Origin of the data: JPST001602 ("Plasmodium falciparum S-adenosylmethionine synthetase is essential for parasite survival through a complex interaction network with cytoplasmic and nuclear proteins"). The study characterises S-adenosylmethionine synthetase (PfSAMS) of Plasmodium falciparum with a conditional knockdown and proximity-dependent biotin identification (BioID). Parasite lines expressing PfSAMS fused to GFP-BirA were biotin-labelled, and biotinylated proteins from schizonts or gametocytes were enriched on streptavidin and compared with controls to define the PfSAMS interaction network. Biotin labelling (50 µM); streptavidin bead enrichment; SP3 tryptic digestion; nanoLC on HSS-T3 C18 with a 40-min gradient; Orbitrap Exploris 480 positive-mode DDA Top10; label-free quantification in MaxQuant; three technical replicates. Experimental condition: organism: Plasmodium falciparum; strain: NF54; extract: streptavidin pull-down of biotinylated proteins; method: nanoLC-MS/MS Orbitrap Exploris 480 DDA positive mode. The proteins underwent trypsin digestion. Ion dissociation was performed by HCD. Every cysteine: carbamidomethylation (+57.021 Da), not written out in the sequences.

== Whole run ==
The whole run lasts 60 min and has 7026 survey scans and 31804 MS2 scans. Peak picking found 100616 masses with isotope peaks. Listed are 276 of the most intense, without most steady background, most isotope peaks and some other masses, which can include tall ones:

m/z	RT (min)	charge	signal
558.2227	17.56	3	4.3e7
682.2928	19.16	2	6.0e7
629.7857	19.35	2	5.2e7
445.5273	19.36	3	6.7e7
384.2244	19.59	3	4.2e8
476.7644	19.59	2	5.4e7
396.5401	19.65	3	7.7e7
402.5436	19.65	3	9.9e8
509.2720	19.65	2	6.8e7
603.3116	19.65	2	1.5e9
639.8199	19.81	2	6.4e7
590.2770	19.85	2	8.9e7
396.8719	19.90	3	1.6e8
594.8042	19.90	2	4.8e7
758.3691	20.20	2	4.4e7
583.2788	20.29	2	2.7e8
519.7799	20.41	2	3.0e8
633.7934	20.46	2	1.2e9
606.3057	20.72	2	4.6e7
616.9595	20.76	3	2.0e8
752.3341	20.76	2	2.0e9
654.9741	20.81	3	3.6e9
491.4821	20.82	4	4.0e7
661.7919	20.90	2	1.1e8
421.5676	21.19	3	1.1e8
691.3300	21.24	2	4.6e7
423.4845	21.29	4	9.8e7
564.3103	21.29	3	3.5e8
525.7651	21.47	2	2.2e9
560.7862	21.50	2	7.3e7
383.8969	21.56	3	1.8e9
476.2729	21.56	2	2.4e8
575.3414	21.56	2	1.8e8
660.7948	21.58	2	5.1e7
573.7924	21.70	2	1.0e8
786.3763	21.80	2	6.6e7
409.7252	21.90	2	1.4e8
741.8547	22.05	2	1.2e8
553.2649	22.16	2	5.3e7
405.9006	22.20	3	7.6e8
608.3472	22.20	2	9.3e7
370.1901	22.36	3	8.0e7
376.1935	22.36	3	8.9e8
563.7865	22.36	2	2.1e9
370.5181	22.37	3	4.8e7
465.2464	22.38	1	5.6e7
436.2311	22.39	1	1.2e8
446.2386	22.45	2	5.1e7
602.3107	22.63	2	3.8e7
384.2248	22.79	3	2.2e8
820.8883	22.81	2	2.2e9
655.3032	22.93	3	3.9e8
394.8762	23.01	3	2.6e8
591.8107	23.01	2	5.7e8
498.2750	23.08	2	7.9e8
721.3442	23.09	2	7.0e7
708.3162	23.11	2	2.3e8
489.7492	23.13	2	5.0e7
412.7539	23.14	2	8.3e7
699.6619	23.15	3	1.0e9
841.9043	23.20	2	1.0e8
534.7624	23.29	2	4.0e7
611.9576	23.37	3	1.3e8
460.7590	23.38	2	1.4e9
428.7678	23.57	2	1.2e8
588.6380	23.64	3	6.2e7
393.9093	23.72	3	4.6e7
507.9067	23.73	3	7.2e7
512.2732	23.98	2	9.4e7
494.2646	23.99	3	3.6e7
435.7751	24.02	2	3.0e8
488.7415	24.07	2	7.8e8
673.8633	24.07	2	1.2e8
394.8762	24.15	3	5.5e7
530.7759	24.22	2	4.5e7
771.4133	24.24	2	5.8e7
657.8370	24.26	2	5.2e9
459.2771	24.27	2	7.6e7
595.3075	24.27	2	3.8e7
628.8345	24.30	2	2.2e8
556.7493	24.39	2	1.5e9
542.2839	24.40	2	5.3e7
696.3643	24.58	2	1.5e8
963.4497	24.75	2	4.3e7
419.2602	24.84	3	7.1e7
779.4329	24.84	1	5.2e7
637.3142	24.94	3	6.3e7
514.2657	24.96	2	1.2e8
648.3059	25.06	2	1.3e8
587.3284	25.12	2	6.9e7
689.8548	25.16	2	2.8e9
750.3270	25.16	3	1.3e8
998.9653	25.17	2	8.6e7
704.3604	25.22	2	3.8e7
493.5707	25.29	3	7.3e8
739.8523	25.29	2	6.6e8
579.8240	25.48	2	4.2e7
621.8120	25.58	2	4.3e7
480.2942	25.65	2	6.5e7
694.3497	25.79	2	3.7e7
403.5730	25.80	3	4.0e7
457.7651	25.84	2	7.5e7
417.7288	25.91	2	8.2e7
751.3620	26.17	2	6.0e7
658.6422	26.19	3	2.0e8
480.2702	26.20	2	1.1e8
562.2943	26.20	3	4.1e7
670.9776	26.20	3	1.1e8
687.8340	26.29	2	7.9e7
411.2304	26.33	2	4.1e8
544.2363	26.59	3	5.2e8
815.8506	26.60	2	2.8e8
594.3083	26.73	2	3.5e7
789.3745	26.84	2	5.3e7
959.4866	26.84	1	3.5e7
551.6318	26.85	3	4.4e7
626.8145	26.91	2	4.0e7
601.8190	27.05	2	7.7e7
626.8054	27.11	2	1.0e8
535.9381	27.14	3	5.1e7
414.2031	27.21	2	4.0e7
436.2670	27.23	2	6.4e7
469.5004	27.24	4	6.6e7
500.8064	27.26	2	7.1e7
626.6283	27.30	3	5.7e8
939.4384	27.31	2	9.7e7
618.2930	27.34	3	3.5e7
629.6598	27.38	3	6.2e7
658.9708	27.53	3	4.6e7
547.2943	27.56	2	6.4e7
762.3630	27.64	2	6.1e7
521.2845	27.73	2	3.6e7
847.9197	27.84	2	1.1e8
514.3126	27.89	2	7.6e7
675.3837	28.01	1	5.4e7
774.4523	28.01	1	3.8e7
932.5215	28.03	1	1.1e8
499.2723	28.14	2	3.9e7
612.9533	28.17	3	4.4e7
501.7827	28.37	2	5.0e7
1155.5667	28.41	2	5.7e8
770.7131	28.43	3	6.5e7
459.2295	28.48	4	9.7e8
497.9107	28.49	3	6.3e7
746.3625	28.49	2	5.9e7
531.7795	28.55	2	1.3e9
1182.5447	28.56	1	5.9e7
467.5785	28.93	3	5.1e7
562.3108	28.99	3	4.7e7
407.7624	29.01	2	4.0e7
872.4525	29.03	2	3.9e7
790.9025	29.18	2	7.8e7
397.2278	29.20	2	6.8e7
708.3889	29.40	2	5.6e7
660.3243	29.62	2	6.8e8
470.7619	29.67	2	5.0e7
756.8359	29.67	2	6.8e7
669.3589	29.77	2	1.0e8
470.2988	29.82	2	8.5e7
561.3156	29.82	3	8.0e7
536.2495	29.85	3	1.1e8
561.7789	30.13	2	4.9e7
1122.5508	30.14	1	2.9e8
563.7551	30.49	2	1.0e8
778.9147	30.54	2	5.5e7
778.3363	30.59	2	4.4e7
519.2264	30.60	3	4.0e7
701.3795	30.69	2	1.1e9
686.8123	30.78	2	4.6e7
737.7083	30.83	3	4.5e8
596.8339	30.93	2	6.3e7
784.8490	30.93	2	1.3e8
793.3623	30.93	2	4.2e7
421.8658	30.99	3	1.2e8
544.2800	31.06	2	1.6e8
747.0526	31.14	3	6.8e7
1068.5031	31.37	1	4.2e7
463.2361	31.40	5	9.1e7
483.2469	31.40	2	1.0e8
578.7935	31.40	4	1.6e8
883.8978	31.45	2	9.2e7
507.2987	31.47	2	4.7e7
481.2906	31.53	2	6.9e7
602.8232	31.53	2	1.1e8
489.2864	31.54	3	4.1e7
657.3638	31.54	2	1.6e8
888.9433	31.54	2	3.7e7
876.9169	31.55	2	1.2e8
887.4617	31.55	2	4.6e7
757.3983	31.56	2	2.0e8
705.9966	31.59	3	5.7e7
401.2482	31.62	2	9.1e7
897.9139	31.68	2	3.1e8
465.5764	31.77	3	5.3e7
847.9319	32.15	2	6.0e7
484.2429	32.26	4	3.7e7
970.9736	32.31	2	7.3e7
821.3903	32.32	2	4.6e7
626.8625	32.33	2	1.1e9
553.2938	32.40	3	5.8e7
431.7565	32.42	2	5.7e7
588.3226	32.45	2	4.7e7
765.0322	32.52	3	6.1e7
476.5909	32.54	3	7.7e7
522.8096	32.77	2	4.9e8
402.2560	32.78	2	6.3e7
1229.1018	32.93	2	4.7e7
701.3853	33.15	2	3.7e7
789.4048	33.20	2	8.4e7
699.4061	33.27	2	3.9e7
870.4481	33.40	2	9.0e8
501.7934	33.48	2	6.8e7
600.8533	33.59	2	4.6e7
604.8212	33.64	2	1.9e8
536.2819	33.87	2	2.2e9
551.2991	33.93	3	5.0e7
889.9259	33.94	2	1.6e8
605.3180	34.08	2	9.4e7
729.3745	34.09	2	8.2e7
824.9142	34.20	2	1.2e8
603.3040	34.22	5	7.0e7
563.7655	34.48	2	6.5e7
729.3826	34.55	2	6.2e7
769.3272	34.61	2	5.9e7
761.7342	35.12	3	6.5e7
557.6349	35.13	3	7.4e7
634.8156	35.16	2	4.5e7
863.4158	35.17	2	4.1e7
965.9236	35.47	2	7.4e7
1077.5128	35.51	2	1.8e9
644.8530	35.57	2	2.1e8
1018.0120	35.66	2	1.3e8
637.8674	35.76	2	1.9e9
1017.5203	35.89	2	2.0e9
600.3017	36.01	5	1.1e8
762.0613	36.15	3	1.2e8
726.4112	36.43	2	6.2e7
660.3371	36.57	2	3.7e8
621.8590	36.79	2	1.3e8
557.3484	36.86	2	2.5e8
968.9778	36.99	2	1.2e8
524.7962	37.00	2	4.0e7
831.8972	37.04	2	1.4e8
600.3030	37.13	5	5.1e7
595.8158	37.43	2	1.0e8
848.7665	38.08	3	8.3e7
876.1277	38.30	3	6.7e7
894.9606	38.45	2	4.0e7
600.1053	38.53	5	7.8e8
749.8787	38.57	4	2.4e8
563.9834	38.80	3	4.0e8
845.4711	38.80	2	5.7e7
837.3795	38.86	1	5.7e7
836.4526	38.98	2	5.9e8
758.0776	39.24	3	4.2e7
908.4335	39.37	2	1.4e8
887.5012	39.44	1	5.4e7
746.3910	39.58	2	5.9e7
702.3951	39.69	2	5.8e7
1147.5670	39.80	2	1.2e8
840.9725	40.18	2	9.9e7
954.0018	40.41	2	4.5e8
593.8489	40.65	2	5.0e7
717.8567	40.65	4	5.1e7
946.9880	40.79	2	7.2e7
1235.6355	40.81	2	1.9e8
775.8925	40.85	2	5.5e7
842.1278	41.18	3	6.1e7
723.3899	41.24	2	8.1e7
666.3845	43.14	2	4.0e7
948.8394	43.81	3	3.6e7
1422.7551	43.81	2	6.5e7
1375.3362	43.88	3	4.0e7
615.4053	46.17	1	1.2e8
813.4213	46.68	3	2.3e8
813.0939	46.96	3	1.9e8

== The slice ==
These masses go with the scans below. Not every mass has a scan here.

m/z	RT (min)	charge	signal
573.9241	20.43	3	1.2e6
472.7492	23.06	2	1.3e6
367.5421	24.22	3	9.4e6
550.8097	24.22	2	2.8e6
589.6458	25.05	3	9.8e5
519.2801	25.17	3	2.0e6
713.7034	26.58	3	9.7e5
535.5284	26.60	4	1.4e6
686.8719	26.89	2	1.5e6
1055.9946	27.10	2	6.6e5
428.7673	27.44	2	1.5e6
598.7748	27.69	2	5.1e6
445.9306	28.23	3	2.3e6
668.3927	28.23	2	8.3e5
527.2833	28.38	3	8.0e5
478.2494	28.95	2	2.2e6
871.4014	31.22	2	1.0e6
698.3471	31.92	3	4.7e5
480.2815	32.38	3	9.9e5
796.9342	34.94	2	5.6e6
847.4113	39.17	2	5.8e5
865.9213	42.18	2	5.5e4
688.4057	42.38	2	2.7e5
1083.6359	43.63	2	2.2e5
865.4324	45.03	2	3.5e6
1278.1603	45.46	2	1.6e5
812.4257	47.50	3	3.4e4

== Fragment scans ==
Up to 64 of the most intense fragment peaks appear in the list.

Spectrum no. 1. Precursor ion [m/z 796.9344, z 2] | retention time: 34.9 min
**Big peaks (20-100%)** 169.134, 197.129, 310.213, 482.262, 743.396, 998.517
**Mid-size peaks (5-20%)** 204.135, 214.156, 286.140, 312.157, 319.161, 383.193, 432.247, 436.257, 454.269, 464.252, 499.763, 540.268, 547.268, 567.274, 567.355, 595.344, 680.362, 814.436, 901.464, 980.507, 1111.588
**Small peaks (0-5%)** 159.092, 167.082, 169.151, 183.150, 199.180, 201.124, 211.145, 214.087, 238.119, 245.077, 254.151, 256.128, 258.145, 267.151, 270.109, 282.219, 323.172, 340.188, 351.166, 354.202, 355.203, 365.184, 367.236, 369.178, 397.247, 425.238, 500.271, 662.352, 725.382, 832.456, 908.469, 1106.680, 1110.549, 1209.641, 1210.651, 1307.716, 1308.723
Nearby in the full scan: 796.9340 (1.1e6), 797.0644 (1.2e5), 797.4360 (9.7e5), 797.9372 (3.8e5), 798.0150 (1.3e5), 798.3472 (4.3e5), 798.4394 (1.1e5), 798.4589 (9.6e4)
Fragment assignments: none made
Possible sequences: no peptide assigned

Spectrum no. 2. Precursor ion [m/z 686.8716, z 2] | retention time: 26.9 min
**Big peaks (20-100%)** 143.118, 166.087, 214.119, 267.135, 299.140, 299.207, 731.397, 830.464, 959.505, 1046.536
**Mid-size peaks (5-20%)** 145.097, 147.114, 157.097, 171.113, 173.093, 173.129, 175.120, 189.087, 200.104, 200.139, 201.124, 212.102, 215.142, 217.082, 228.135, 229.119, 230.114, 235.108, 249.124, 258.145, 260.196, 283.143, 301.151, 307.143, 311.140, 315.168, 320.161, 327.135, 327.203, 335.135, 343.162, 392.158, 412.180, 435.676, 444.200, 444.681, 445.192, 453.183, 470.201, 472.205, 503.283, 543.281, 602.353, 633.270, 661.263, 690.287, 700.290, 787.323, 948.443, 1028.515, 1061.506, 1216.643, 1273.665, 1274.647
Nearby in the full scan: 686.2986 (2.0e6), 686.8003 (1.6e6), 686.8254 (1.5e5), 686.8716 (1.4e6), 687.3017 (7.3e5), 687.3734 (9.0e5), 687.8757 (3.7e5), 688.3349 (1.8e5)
Fragment assignments:
147.114: y1 +K
260.196: y2 +I
503.283: y4 +NE
602.353: y5 +V
731.397: y6 +E
830.464: y7 +V
959.505: y8 +E
1046.536: y9 +S
1216.643: y11 +GI
1273.665: y12 +G
157.097: b2 +VG
214.119: b3 +G
327.203: b4 +I
543.281: b6 +SE
299.207: a4
228.135: internal GGI
258.145: internal GIS
315.168: internal GGIS
343.162: internal EVN
445.192: internal SEVE
472.205: internal EVNE
Possible sequences:
1. VGGISEVEVNEIK - very high

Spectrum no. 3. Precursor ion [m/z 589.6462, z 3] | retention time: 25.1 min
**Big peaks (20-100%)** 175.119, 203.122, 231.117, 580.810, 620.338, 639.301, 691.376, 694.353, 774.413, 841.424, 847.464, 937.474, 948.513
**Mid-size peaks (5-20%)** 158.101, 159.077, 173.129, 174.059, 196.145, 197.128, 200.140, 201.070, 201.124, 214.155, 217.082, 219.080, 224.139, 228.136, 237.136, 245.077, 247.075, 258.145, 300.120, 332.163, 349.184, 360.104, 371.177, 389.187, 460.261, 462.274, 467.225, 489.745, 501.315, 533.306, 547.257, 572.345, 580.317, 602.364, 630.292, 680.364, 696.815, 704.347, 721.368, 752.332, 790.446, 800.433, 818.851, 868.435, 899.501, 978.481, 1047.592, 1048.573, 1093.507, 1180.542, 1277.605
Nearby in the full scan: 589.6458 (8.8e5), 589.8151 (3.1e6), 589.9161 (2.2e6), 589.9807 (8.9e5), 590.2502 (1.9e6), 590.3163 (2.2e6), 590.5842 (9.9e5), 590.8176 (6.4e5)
Fragment assignments:
572.345: y5
800.433: y7 +NN
899.501: y8 +V
721.368: b6
868.435: b7 +F
704.347: b6-NH3
Possible sequences:
1. QHVINEFVNNPNITK - high
Looks chimeric with: MVTGVASALSSR/2 at m/z 589.81, with y1 175.119, b2 231.117, y3 349.184, b4 389.187, y4 462.274, y5 533.306, y6 620.338, y7 691.376, y8 790.446, y9 847.464, y10 948.513, y11 1047.592

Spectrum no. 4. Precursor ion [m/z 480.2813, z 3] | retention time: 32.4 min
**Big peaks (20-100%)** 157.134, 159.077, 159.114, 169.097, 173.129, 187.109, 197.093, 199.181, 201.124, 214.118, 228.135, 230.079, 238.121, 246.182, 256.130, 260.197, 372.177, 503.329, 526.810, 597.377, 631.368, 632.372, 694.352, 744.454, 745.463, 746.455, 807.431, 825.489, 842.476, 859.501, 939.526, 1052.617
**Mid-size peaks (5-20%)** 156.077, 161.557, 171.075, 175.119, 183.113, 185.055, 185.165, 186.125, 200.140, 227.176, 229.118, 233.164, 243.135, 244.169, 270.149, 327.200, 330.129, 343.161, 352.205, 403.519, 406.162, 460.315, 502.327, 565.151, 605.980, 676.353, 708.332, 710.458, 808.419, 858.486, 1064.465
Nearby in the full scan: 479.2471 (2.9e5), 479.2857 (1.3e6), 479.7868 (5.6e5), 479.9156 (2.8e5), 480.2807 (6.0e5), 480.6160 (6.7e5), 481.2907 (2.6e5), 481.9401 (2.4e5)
Fragment assignments:
246.182: y2 +VK
460.315: y4 +TI
597.377: y5 +H
710.458: y6 +I
825.489: y7 +D
939.526: y8 +N
1052.617: y9 +L
526.810: y9++
201.124: b2 +LS
842.476: b8
183.113: b2-H2O
270.149: b3-H2O
173.129: a2
343.161: internal LND
Possible sequences:
1. LSSVLNDIHTIVK - very high

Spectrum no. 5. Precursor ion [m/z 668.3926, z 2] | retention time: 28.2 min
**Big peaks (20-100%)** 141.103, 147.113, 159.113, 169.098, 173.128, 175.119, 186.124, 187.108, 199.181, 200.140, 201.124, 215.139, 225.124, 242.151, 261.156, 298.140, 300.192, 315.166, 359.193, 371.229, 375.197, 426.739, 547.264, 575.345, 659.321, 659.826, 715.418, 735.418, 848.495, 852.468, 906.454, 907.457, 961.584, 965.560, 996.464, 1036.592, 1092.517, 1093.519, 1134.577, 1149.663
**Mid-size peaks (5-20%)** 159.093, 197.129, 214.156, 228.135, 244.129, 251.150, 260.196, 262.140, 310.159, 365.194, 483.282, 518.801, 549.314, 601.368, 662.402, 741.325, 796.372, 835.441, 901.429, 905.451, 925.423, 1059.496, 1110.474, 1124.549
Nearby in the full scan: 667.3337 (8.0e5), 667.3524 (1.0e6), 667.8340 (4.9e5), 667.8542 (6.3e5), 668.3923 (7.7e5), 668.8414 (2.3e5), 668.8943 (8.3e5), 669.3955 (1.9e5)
Fragment assignments:
147.113: y1 +K
261.156: y2 +N
375.197: y3 +N
601.368: y5 +LI
715.418: y6 +N
852.468: y7 +H
426.739: y7++
965.560: y8 +L
483.282: y8++
1036.592: y9 +A
518.801: y9++
1149.663: y10 +I
575.345: y10++
187.108: b2 +SV
300.192: b3 +I
371.229: b4 +A
735.418: b7 +LHN
848.495: b8 +L
961.584: b9 +I
244.129: y2-NH3
835.441: y7-NH3
169.098: b2-H2O
159.113: a2
200.140: internal NL-CO
228.135: internal NL
251.150: internal LH
365.194: internal LHN
Possible sequences:
1. SVIALHNLINNK - very high

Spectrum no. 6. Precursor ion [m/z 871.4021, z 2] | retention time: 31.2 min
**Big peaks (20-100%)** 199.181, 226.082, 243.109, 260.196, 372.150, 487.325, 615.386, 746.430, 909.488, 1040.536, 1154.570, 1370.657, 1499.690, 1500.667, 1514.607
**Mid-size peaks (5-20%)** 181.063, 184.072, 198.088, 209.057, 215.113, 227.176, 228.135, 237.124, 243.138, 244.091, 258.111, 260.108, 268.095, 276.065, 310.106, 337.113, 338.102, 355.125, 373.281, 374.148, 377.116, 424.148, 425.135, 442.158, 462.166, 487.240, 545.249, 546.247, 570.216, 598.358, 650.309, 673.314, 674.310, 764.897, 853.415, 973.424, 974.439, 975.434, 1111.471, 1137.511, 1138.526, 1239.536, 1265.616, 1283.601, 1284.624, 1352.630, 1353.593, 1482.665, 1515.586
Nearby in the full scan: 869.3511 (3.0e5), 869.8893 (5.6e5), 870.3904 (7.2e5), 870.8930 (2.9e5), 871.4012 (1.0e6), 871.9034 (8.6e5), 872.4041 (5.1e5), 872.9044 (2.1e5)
Fragment assignments:
260.196: y2 +LK
373.281: y3 +L
487.325: y4 +N
615.386: y5 +Q
746.430: y6 +M
909.488: y7 +Y
1040.536: y8 +M
1154.570: y9 +N
1283.601: y10 +E
1370.657: y11 +S
1499.690: y12 +E
243.109: b2 +NQ
372.150: b3 +E
598.358: y5-NH3
1265.616: y10-H2O
1352.630: y11-H2O
1353.593: y11-NH3
1482.665: y12-NH3
226.082: b2-NH3
355.125: b3-NH3
442.158: b4-NH3
570.216: b5-H2O
215.113: a2
199.181: internal LL-CO
227.176: internal LL
228.135: internal NL
244.091: internal EN
258.111: internal QE
260.108: internal MQ
374.148: internal MQN
462.166: internal SENM
Possible sequences:
1. NQESENMYMQNLLK - very high

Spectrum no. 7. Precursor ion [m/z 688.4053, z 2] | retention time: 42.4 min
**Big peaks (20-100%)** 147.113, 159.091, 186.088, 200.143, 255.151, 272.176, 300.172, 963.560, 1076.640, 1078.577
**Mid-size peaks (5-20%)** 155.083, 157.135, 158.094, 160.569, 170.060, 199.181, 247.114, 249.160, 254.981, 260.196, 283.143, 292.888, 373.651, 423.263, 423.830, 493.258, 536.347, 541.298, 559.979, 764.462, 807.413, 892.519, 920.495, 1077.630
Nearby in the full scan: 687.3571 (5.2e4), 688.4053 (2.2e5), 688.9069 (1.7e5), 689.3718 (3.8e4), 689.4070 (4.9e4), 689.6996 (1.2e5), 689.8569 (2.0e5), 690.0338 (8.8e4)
Fragment assignments:
147.113: y1 +K
260.196: y2 +L
423.263: y3 +Y
536.347: y4 +L
764.462: y6 +EV
892.519: y7 +Q
963.560: y8 +A
1076.640: y9 +L
300.172: b2 +WL
272.176: a2
159.091: immonium W
Possible sequences:
1. WLLAQEVLYLK - very high

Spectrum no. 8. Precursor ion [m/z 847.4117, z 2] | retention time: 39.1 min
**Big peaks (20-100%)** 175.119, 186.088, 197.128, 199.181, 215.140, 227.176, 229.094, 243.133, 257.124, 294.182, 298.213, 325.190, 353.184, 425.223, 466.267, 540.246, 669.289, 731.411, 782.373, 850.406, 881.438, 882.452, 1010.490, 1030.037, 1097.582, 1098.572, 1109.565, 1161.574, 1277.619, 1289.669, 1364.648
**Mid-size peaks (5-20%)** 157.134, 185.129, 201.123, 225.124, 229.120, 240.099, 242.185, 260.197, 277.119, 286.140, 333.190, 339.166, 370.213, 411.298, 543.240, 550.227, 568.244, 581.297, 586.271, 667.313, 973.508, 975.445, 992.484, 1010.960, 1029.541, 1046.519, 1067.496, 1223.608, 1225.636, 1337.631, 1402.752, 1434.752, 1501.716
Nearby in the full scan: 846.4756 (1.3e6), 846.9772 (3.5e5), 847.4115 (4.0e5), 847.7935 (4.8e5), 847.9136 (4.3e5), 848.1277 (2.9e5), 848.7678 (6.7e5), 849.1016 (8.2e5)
Fragment assignments:
294.182: y2 +FK
425.223: y3 +M
540.246: y4 +D
669.289: y5 +E
782.373: y6 +I
881.438: y7 +V
1010.490: y8 +E
1109.565: y9 +V
1223.608: y10 +N
1337.631: y11 +N
243.133: b2 +EL
992.484: y8-H2O
225.124: b2-H2O
339.166: b3-H2O
568.244: b5-NH3
667.313: b6-NH3
215.140: a2
Possible sequences:
1. ELNNNVEVIEDMFK - very high
Looks chimeric with: QGALLLEQDGIIKPWM(+15.99)GGEISLR/3 at m/z 847.46, with y1 175.119, b2 186.088, b3 257.124, y10 1161.574, y11 1289.669, y12 1402.752

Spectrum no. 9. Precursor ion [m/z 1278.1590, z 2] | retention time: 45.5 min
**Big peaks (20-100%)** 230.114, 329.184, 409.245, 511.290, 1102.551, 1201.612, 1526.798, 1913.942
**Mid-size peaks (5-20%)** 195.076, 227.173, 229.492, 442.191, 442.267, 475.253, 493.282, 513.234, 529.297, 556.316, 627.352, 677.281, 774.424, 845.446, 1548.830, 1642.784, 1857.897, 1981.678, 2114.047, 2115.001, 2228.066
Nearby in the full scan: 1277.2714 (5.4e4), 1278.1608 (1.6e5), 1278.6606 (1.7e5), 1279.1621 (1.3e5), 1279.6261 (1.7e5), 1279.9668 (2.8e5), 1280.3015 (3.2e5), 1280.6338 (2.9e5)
Fragment assignments:
409.245: y3 +YVK
556.316: y4 +F
627.352: y5 +A
774.424: y6 +F
845.446: y7 +A
1102.551: y9 +EQ
1201.612: y10 +V
1526.798: y13 +PLD
1913.942: y17
2114.047: y19 +SL
230.114: b2 +TQ
329.184: b3 +V
442.267: b4 +I
529.297: b5 +S
511.290: b5-H2O
Possible sequences:
1. TQVISLGTNDPLDVEQAFAFYVK - very high

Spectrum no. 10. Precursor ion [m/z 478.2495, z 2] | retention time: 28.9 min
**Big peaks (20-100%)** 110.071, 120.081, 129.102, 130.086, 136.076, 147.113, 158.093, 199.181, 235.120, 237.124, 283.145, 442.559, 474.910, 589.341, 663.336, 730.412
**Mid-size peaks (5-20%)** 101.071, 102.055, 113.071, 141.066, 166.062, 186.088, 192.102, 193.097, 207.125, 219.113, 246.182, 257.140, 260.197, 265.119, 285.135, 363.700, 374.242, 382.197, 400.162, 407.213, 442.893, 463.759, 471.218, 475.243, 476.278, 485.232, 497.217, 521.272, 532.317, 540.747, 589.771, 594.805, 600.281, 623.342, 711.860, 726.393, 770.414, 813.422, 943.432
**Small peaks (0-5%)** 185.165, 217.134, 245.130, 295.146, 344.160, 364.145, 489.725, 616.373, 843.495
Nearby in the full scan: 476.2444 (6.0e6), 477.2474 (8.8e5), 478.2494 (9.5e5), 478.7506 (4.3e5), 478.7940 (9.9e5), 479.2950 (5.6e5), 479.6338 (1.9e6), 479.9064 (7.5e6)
Fragment assignments:
147.113: y1 +K
260.197: y2 +I
476.278: y4 +TD
623.342: y5 +F
770.414: y6 +F
186.088: b2 +NA
129.102: y1-H2O
130.086: y1-NH3
158.093: a2
120.081: immonium F
Possible sequences:
1. NAFFTDIK - very high

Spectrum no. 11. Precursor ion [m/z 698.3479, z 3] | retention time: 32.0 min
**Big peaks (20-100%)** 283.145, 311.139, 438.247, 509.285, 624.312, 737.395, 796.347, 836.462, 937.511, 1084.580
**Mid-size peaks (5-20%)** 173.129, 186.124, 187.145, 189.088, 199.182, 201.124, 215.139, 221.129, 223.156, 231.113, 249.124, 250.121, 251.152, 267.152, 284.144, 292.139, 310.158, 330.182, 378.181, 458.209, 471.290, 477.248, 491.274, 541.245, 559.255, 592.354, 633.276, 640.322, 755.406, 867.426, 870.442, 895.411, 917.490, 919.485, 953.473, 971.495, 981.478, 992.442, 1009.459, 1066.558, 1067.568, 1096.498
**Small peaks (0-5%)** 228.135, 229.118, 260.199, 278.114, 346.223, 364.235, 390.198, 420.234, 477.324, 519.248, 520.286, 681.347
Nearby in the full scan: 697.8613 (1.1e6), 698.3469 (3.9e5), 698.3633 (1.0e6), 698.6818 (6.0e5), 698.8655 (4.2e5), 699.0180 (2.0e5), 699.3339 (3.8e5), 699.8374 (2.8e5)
Fragment assignments:
390.198: y3 +NEK
519.248: y4 +E
633.276: y5 +N
796.347: y6 +Y
895.411: y7 +V
1009.459: y8 +N
251.152: b2 +HI
364.235: b3 +L
477.324: b4 +L
592.354: b5 +D
755.406: b6 +Y
870.442: b7 +D
971.495: b8 +T
1084.580: b9 +L
992.442: y8-NH3
346.223: b3-H2O
737.395: b6-H2O
953.473: b8-H2O
477.248: b8-H2O++
1066.558: b9-H2O
223.156: a2
1067.568: b9-H2O iso1
Possible sequences:
1. HILLDYDTLNVYNENEK - very high
Looks chimeric with: YFFTVIDAPGHK/2 at m/z 697.86, with b2 311.139, y4 438.247, b3 458.209, y5 509.285, b4 559.255, y6 624.312, y8 836.462, y9 937.511

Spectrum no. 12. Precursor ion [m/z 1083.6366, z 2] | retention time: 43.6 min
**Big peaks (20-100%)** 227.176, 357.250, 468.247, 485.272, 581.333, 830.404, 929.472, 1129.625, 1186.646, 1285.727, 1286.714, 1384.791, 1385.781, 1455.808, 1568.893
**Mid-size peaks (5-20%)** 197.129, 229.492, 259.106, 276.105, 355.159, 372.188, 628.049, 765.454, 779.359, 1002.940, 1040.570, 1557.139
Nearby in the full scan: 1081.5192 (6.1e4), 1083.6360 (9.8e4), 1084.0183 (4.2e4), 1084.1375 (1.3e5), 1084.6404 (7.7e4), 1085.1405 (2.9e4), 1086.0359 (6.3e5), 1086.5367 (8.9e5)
Fragment assignments:
357.250: y3 +PLK
1129.625: y10
1186.646: y11 +G
1285.727: y12 +V
1384.791: y13 +V
1455.808: y14 +A
1568.893: y15 +L
227.176: b2 +IL
485.272: b5 +NSG
468.247: b5-NH3
581.333: b6-NH3
765.454: b8-NH3
197.129: internal VP
259.106: internal NSG
372.188: internal LNSG
Possible sequences:
1. ILNSGLLAVVGPYEINGVPLK - high

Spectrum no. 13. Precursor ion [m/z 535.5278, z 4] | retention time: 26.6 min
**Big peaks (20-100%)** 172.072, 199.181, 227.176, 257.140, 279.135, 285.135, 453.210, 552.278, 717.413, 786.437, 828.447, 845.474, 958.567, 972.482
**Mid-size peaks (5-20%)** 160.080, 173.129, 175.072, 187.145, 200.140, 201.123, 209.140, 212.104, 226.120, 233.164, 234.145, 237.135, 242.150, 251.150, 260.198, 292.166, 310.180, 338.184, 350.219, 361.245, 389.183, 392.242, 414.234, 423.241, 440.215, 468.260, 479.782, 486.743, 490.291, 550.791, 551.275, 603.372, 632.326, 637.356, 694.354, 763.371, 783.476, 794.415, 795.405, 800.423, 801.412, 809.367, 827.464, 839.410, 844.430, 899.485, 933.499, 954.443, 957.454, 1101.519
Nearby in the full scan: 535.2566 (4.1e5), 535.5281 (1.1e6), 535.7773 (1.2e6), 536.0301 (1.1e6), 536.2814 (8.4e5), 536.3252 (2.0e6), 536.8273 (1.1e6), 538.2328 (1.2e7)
Fragment assignments:
279.135: y2 +PY
972.482: y8
486.743: y8++
550.791: y9++ +K
632.326: y10++ +Y
794.415: y13++ +PNI
453.210: b4
552.278: b5 +V
763.371: b7 +PN
175.072: a2
Possible sequences:
1. DSIHVPNIYKPQNKPEPY - high

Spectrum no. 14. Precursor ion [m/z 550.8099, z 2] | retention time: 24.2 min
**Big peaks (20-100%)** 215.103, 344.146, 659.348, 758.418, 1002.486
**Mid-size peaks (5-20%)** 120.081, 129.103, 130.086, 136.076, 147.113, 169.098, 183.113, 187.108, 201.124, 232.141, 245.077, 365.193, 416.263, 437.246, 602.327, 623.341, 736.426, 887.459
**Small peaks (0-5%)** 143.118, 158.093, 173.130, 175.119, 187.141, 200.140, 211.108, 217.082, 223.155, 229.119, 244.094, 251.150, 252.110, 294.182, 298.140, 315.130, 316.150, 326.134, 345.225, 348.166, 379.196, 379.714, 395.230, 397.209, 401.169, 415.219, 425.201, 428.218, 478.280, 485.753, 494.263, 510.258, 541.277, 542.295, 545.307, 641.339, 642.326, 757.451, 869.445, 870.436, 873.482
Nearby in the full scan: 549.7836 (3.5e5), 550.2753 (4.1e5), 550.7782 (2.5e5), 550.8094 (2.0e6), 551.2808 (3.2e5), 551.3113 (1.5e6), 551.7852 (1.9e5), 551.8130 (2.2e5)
Fragment assignments:
147.113: y1 +K
294.182: y2 +F
395.230: y3 +T
510.258: y4 +D
623.341: y5 +I
736.426: y6 +I
873.482: y7 +H
437.246: y7++
494.263: y8++ +N
365.193: b3 +INH
478.280: b4 +I
129.103: y1-H2O
130.086: y1-NH3
485.753: y8-NH3++
211.108: b2-NH3
348.166: b3-NH3
200.140: a2
542.295: parent-NH3++
120.081: immonium F
Possible sequences:
1. INHIIDTFK - high
Looks chimeric with: VDEVGGEALGR/2 at m/z 551.28, with y1 175.119, b2 215.103, y2 232.141, b3 344.146, y3 345.225, y4 416.263, y5 545.307, y6 602.327, y7 659.348, y8 758.418, y9 887.459, y10 1002.486

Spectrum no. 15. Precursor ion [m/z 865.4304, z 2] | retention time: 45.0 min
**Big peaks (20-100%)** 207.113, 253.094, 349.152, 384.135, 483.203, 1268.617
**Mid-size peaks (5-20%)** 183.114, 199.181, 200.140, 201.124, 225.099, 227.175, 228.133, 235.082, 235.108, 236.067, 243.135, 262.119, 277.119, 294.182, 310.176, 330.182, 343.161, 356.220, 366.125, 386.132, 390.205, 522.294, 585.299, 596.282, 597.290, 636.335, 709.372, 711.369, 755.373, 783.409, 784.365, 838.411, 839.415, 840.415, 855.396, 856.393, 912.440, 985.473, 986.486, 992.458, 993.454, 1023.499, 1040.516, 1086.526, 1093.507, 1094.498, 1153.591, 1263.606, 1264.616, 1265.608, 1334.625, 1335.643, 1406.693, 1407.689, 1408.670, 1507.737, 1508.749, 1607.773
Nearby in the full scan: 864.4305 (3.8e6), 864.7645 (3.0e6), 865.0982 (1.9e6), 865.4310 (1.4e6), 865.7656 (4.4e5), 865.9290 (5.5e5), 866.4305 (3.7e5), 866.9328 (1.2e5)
Fragment assignments:
294.182: y2 +FK
522.294: y4 +DL
636.335: y5 +N
783.409: y6 +F
912.440: y7 +E
1040.516: y8 +Q
1153.591: y9 +L
1268.617: y10 +D
235.108: b2 +SF
349.152: b3 +N
207.113: a2
343.161: internal NLD
Possible sequences:
1. SFNLDLQEFNDLFK - very high
Looks chimeric with: DHMVLLEFVTAAGITHGMDELYK/3 at m/z 864.10, with b2 253.094, y2 310.176, b3 384.135, b4 483.203, b6 709.372, b7 838.411, y7 855.396, y8 992.458, y9 1093.507, y11 1263.606

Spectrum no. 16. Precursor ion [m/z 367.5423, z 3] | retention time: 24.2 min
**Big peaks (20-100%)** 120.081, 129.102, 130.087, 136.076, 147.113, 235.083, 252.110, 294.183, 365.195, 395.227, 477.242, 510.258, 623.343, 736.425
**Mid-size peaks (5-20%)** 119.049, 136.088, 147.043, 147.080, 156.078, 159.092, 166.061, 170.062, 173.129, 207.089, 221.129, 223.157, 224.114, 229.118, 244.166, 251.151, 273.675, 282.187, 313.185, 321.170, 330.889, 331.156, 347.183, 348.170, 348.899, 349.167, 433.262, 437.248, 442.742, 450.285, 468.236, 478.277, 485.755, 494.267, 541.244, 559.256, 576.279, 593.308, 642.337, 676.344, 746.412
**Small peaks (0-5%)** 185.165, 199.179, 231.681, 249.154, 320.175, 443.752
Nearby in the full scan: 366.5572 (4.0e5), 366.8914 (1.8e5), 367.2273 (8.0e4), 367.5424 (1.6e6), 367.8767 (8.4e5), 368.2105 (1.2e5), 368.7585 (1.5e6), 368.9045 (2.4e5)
The same neutral mass as scan 14, at another charge and at about the same time. Shared peaks include that scan's y1, y2, y3, y4, y5, y6, y7++ and y8++.
Fragment assignments:
147.113: y1 +K
294.183: y2 +F
395.227: y3 +T
510.258: y4 +D
623.343: y5 +I
736.425: y6 +I
437.248: y7++ +H
494.267: y8++ +N
365.195: b3 +INH
478.277: b4 +I
129.102: y1-H2O
130.087: y1-NH3
485.755: y8-NH3++
347.183: b3-H2O
348.170: b3-NH3
450.285: a4
223.157: internal HI-CO
224.114: internal NH-CO
229.118: internal ID
251.151: internal HI
252.110: internal NH
120.081: immonium F
Possible sequences:
1. INHIIDTFK - very high

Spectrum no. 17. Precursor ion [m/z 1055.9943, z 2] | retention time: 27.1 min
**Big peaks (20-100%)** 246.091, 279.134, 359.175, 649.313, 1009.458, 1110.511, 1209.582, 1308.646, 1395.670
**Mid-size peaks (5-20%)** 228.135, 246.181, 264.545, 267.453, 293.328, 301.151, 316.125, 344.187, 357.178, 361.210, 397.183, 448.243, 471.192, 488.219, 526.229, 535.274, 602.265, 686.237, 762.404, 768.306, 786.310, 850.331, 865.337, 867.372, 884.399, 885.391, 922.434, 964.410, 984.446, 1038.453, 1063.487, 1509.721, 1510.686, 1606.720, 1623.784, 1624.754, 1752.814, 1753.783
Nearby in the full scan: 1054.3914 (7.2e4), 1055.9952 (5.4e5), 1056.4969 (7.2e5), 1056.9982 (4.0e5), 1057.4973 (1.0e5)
Fragment assignments:
246.181: y2 +VK
361.210: y3 +D
448.243: y4 +S
535.274: y5 +S
649.313: y6 +N
762.404: y7 +I
922.434: y8 +C
1009.458: y9 +S
1110.511: y10 +T
1209.582: y11 +V
1308.646: y12 +V
1395.670: y13 +S
1509.721: y14 +N
1623.784: y15 +N
1752.814: y16 +E
246.091: b2 +MN
359.175: b3 +L
488.219: b4 +E
602.265: b5 +N
344.187: y3-NH3
1606.720: y15-NH3
471.192: b4-NH3
786.310: b7-NH3
884.399: b8-H2O
885.391: b8-NH3
984.446: b9-NH3
228.135: internal NL
301.151: internal NSV
316.125: internal NNS
357.178: internal NLE
Possible sequences:
1. MNLENNSVVTSCINSSDVK - very high

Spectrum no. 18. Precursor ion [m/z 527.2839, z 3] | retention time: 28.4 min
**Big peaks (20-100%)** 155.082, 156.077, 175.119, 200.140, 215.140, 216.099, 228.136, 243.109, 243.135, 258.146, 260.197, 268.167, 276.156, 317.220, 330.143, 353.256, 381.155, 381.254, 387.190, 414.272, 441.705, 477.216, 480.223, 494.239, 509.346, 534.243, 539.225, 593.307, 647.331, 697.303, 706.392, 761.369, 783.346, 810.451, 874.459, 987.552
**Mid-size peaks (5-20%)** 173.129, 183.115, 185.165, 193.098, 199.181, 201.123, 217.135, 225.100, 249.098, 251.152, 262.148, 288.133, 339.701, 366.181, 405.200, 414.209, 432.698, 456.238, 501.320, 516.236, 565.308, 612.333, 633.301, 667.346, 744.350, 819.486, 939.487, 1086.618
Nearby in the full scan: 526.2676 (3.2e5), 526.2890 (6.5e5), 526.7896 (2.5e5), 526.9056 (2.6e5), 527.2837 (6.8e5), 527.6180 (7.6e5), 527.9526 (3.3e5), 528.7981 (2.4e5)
Fragment assignments:
276.156: y2 +EK
405.200: y3 +E
534.243: y4 +E
647.331: y5 +L
761.369: y6 +N
874.459: y7 +L
987.552: y8 +L
1086.618: y9 +V
612.333: y10++ +H
228.136: b2 +IN
494.239: b4 +EH
593.307: b5 +V
706.392: b6 +L
819.486: b7 +L
258.146: y2-H2O
387.190: y3-H2O
516.236: y4-H2O
744.350: y6-NH3
477.216: b4-NH3
200.140: a2
366.181: internal EHV
381.155: internal NEH
480.223: internal NEHV
Possible sequences:
1. INEHVLLNLEEEK - very high

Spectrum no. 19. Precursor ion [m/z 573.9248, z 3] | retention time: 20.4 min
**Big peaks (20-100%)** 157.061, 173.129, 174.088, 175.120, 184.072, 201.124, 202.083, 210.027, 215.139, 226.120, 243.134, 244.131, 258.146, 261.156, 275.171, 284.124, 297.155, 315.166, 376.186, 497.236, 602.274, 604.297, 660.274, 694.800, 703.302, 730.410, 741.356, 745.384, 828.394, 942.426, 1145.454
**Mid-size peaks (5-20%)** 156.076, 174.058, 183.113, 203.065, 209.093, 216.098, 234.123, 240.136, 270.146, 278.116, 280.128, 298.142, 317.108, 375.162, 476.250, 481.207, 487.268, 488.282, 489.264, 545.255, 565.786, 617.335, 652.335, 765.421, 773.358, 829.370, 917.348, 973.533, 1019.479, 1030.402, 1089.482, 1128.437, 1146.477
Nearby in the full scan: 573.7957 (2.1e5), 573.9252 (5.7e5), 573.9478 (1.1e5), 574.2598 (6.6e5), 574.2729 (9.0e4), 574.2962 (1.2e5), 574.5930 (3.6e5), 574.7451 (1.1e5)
Fragment assignments:
261.156: y2 +NK
376.186: y3 +D
489.264: y4 +I
604.297: y5 +D
741.356: y6 +H
828.394: y7 +S
942.426: y8 +N
1089.482: y9 +F
545.255: y9++
602.274: y10++ +N
703.302: y12++ +SD
202.083: b2 +NS
315.166: b3 +I
244.131: y2-NH3
694.800: y12-NH3++
184.072: b2-H2O
297.155: b3-H2O
298.142: b3-NH3
174.088: a2
173.129: internal SI-CO
183.113: internal SI-H2O
201.124: internal SI
203.065: internal SD
317.108: internal SDN
481.207: internal HDID
Possible sequences:
1. NSISDNFNSHDIDNK - very high

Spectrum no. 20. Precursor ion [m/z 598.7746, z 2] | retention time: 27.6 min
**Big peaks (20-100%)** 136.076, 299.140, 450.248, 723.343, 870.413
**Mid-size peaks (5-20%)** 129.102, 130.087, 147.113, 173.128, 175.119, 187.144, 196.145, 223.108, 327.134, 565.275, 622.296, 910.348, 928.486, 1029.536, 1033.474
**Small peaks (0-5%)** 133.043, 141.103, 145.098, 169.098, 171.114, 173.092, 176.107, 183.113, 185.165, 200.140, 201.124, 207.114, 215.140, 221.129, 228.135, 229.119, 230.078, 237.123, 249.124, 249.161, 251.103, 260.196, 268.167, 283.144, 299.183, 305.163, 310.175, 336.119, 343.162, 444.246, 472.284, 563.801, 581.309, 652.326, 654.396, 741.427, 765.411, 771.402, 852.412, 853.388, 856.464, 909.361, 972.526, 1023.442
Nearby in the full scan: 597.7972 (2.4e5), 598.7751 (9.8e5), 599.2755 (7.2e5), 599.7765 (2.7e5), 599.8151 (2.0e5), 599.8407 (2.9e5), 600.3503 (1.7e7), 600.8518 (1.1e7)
Fragment assignments:
175.119: y1 +R
450.248: y4 +GAF
565.275: y5 +D
622.296: y6 +G
723.343: y7 +T
870.413: y8 +F
1033.474: y9 +Y
327.134: b2 +YY
305.163: y2-NH3
853.388: y8-NH3
299.140: a2
221.129: internal FT-CO
230.078: internal GDG
249.124: internal FT
136.076: immonium Y
Possible sequences:
1. YYFTGDGAFR - very high

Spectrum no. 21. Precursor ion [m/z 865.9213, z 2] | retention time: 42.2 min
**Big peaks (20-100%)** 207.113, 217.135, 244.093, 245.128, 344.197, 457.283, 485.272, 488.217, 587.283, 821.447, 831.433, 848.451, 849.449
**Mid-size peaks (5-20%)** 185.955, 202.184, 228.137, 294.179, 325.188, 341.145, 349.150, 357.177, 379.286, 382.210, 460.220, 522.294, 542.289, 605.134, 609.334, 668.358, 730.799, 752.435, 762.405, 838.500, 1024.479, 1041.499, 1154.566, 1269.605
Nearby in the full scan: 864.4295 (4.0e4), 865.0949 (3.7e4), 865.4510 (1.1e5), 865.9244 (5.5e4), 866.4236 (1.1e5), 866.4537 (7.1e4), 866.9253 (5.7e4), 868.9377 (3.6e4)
Against scan 15, this peptide measures about 0.98 Da heavier. The peaks in common include that scan's b3, y2 and y4. Moved by the same mass: that scan's y8 to 1041.499, y9 to 1154.566, y10 to 1269.605.
Fragment assignments:
294.179: y2 +FK
522.294: y4 +DL
1041.499: y8
1154.566: y9 +L
1269.605: y10 +D
349.150: b3 +SFN
1024.479: y8-NH3
207.113: a2
Possible sequences:
1. SFNLDLQEFN(+0.98)DLFK - high

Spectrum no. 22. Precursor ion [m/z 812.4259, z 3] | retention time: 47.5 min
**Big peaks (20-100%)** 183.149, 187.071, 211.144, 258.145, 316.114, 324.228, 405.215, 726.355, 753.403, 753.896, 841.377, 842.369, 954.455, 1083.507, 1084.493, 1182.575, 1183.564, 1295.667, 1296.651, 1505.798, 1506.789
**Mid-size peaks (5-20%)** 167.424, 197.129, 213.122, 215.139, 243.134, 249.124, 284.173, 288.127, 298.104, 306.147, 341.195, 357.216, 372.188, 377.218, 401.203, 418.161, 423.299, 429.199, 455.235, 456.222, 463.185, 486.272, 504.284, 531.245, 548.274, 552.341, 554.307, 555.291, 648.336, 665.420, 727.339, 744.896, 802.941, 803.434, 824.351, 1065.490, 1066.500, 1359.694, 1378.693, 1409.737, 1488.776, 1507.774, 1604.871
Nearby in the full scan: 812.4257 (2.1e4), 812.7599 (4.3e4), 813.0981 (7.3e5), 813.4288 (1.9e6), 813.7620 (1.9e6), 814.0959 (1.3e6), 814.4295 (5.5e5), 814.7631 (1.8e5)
Fragment assignments: none made
Possible sequences: not identified

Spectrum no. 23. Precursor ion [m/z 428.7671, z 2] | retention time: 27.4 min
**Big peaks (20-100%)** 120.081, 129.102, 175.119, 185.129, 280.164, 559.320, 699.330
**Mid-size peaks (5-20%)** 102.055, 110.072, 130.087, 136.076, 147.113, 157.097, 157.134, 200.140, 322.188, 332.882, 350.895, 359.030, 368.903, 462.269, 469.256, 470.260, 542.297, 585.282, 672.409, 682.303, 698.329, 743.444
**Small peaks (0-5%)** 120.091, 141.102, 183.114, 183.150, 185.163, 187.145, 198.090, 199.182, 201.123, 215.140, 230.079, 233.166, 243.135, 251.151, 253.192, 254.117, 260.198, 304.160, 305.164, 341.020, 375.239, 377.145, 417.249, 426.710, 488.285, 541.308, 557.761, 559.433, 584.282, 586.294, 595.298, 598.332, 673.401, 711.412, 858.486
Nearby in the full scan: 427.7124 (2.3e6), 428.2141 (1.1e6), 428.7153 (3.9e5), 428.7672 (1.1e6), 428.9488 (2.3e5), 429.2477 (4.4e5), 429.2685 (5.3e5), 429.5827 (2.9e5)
Fragment assignments:
175.119: y1 +R
375.239: y3 +SL
462.269: y4 +S
559.320: y5 +P
280.164: y5++
672.409: y6 +I
743.444: y7 +A
185.129: b2 +LA
541.308: y5-H2O
542.297: y5-NH3
157.134: a2
Possible sequences:
1. LAIPSSLR - very high

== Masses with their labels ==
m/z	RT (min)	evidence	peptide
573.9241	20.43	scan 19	NSISDNFNSHDIDNK
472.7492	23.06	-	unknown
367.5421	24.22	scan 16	INHIIDTFK
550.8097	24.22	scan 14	INHIIDTFK
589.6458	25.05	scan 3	QHVINEFVNNPNITK
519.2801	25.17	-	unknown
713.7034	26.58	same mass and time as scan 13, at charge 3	DSIHVPNIYKPQNKPEPY
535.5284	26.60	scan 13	DSIHVPNIYKPQNKPEPY
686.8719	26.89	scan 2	VGGISEVEVNEIK
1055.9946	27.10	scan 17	MNLENNSVVTSCINSSDVK
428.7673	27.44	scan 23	LAIPSSLR
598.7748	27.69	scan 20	YYFTGDGAFR
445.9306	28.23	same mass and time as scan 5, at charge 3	SVIALHNLINNK
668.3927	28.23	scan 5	SVIALHNLINNK
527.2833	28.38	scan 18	INEHVLLNLEEEK
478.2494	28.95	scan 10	NAFFTDIK
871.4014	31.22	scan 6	NQESENMYMQNLLK
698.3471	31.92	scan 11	HILLDYDTLNVYNENEK
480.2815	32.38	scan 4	LSSVLNDIHTIVK
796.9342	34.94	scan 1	unknown
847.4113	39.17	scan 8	ELNNNVEVIEDMFK
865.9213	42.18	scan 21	SFNLDLQEFN(+0.98)DLFK
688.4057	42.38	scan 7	WLLAQEVLYLK
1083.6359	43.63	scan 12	ILNSGLLAVVGPYEINGVPLK
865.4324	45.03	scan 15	SFNLDLQEFNDLFK
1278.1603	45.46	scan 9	TQVISLGTNDPLDVEQAFAFYVK
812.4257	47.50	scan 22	unknown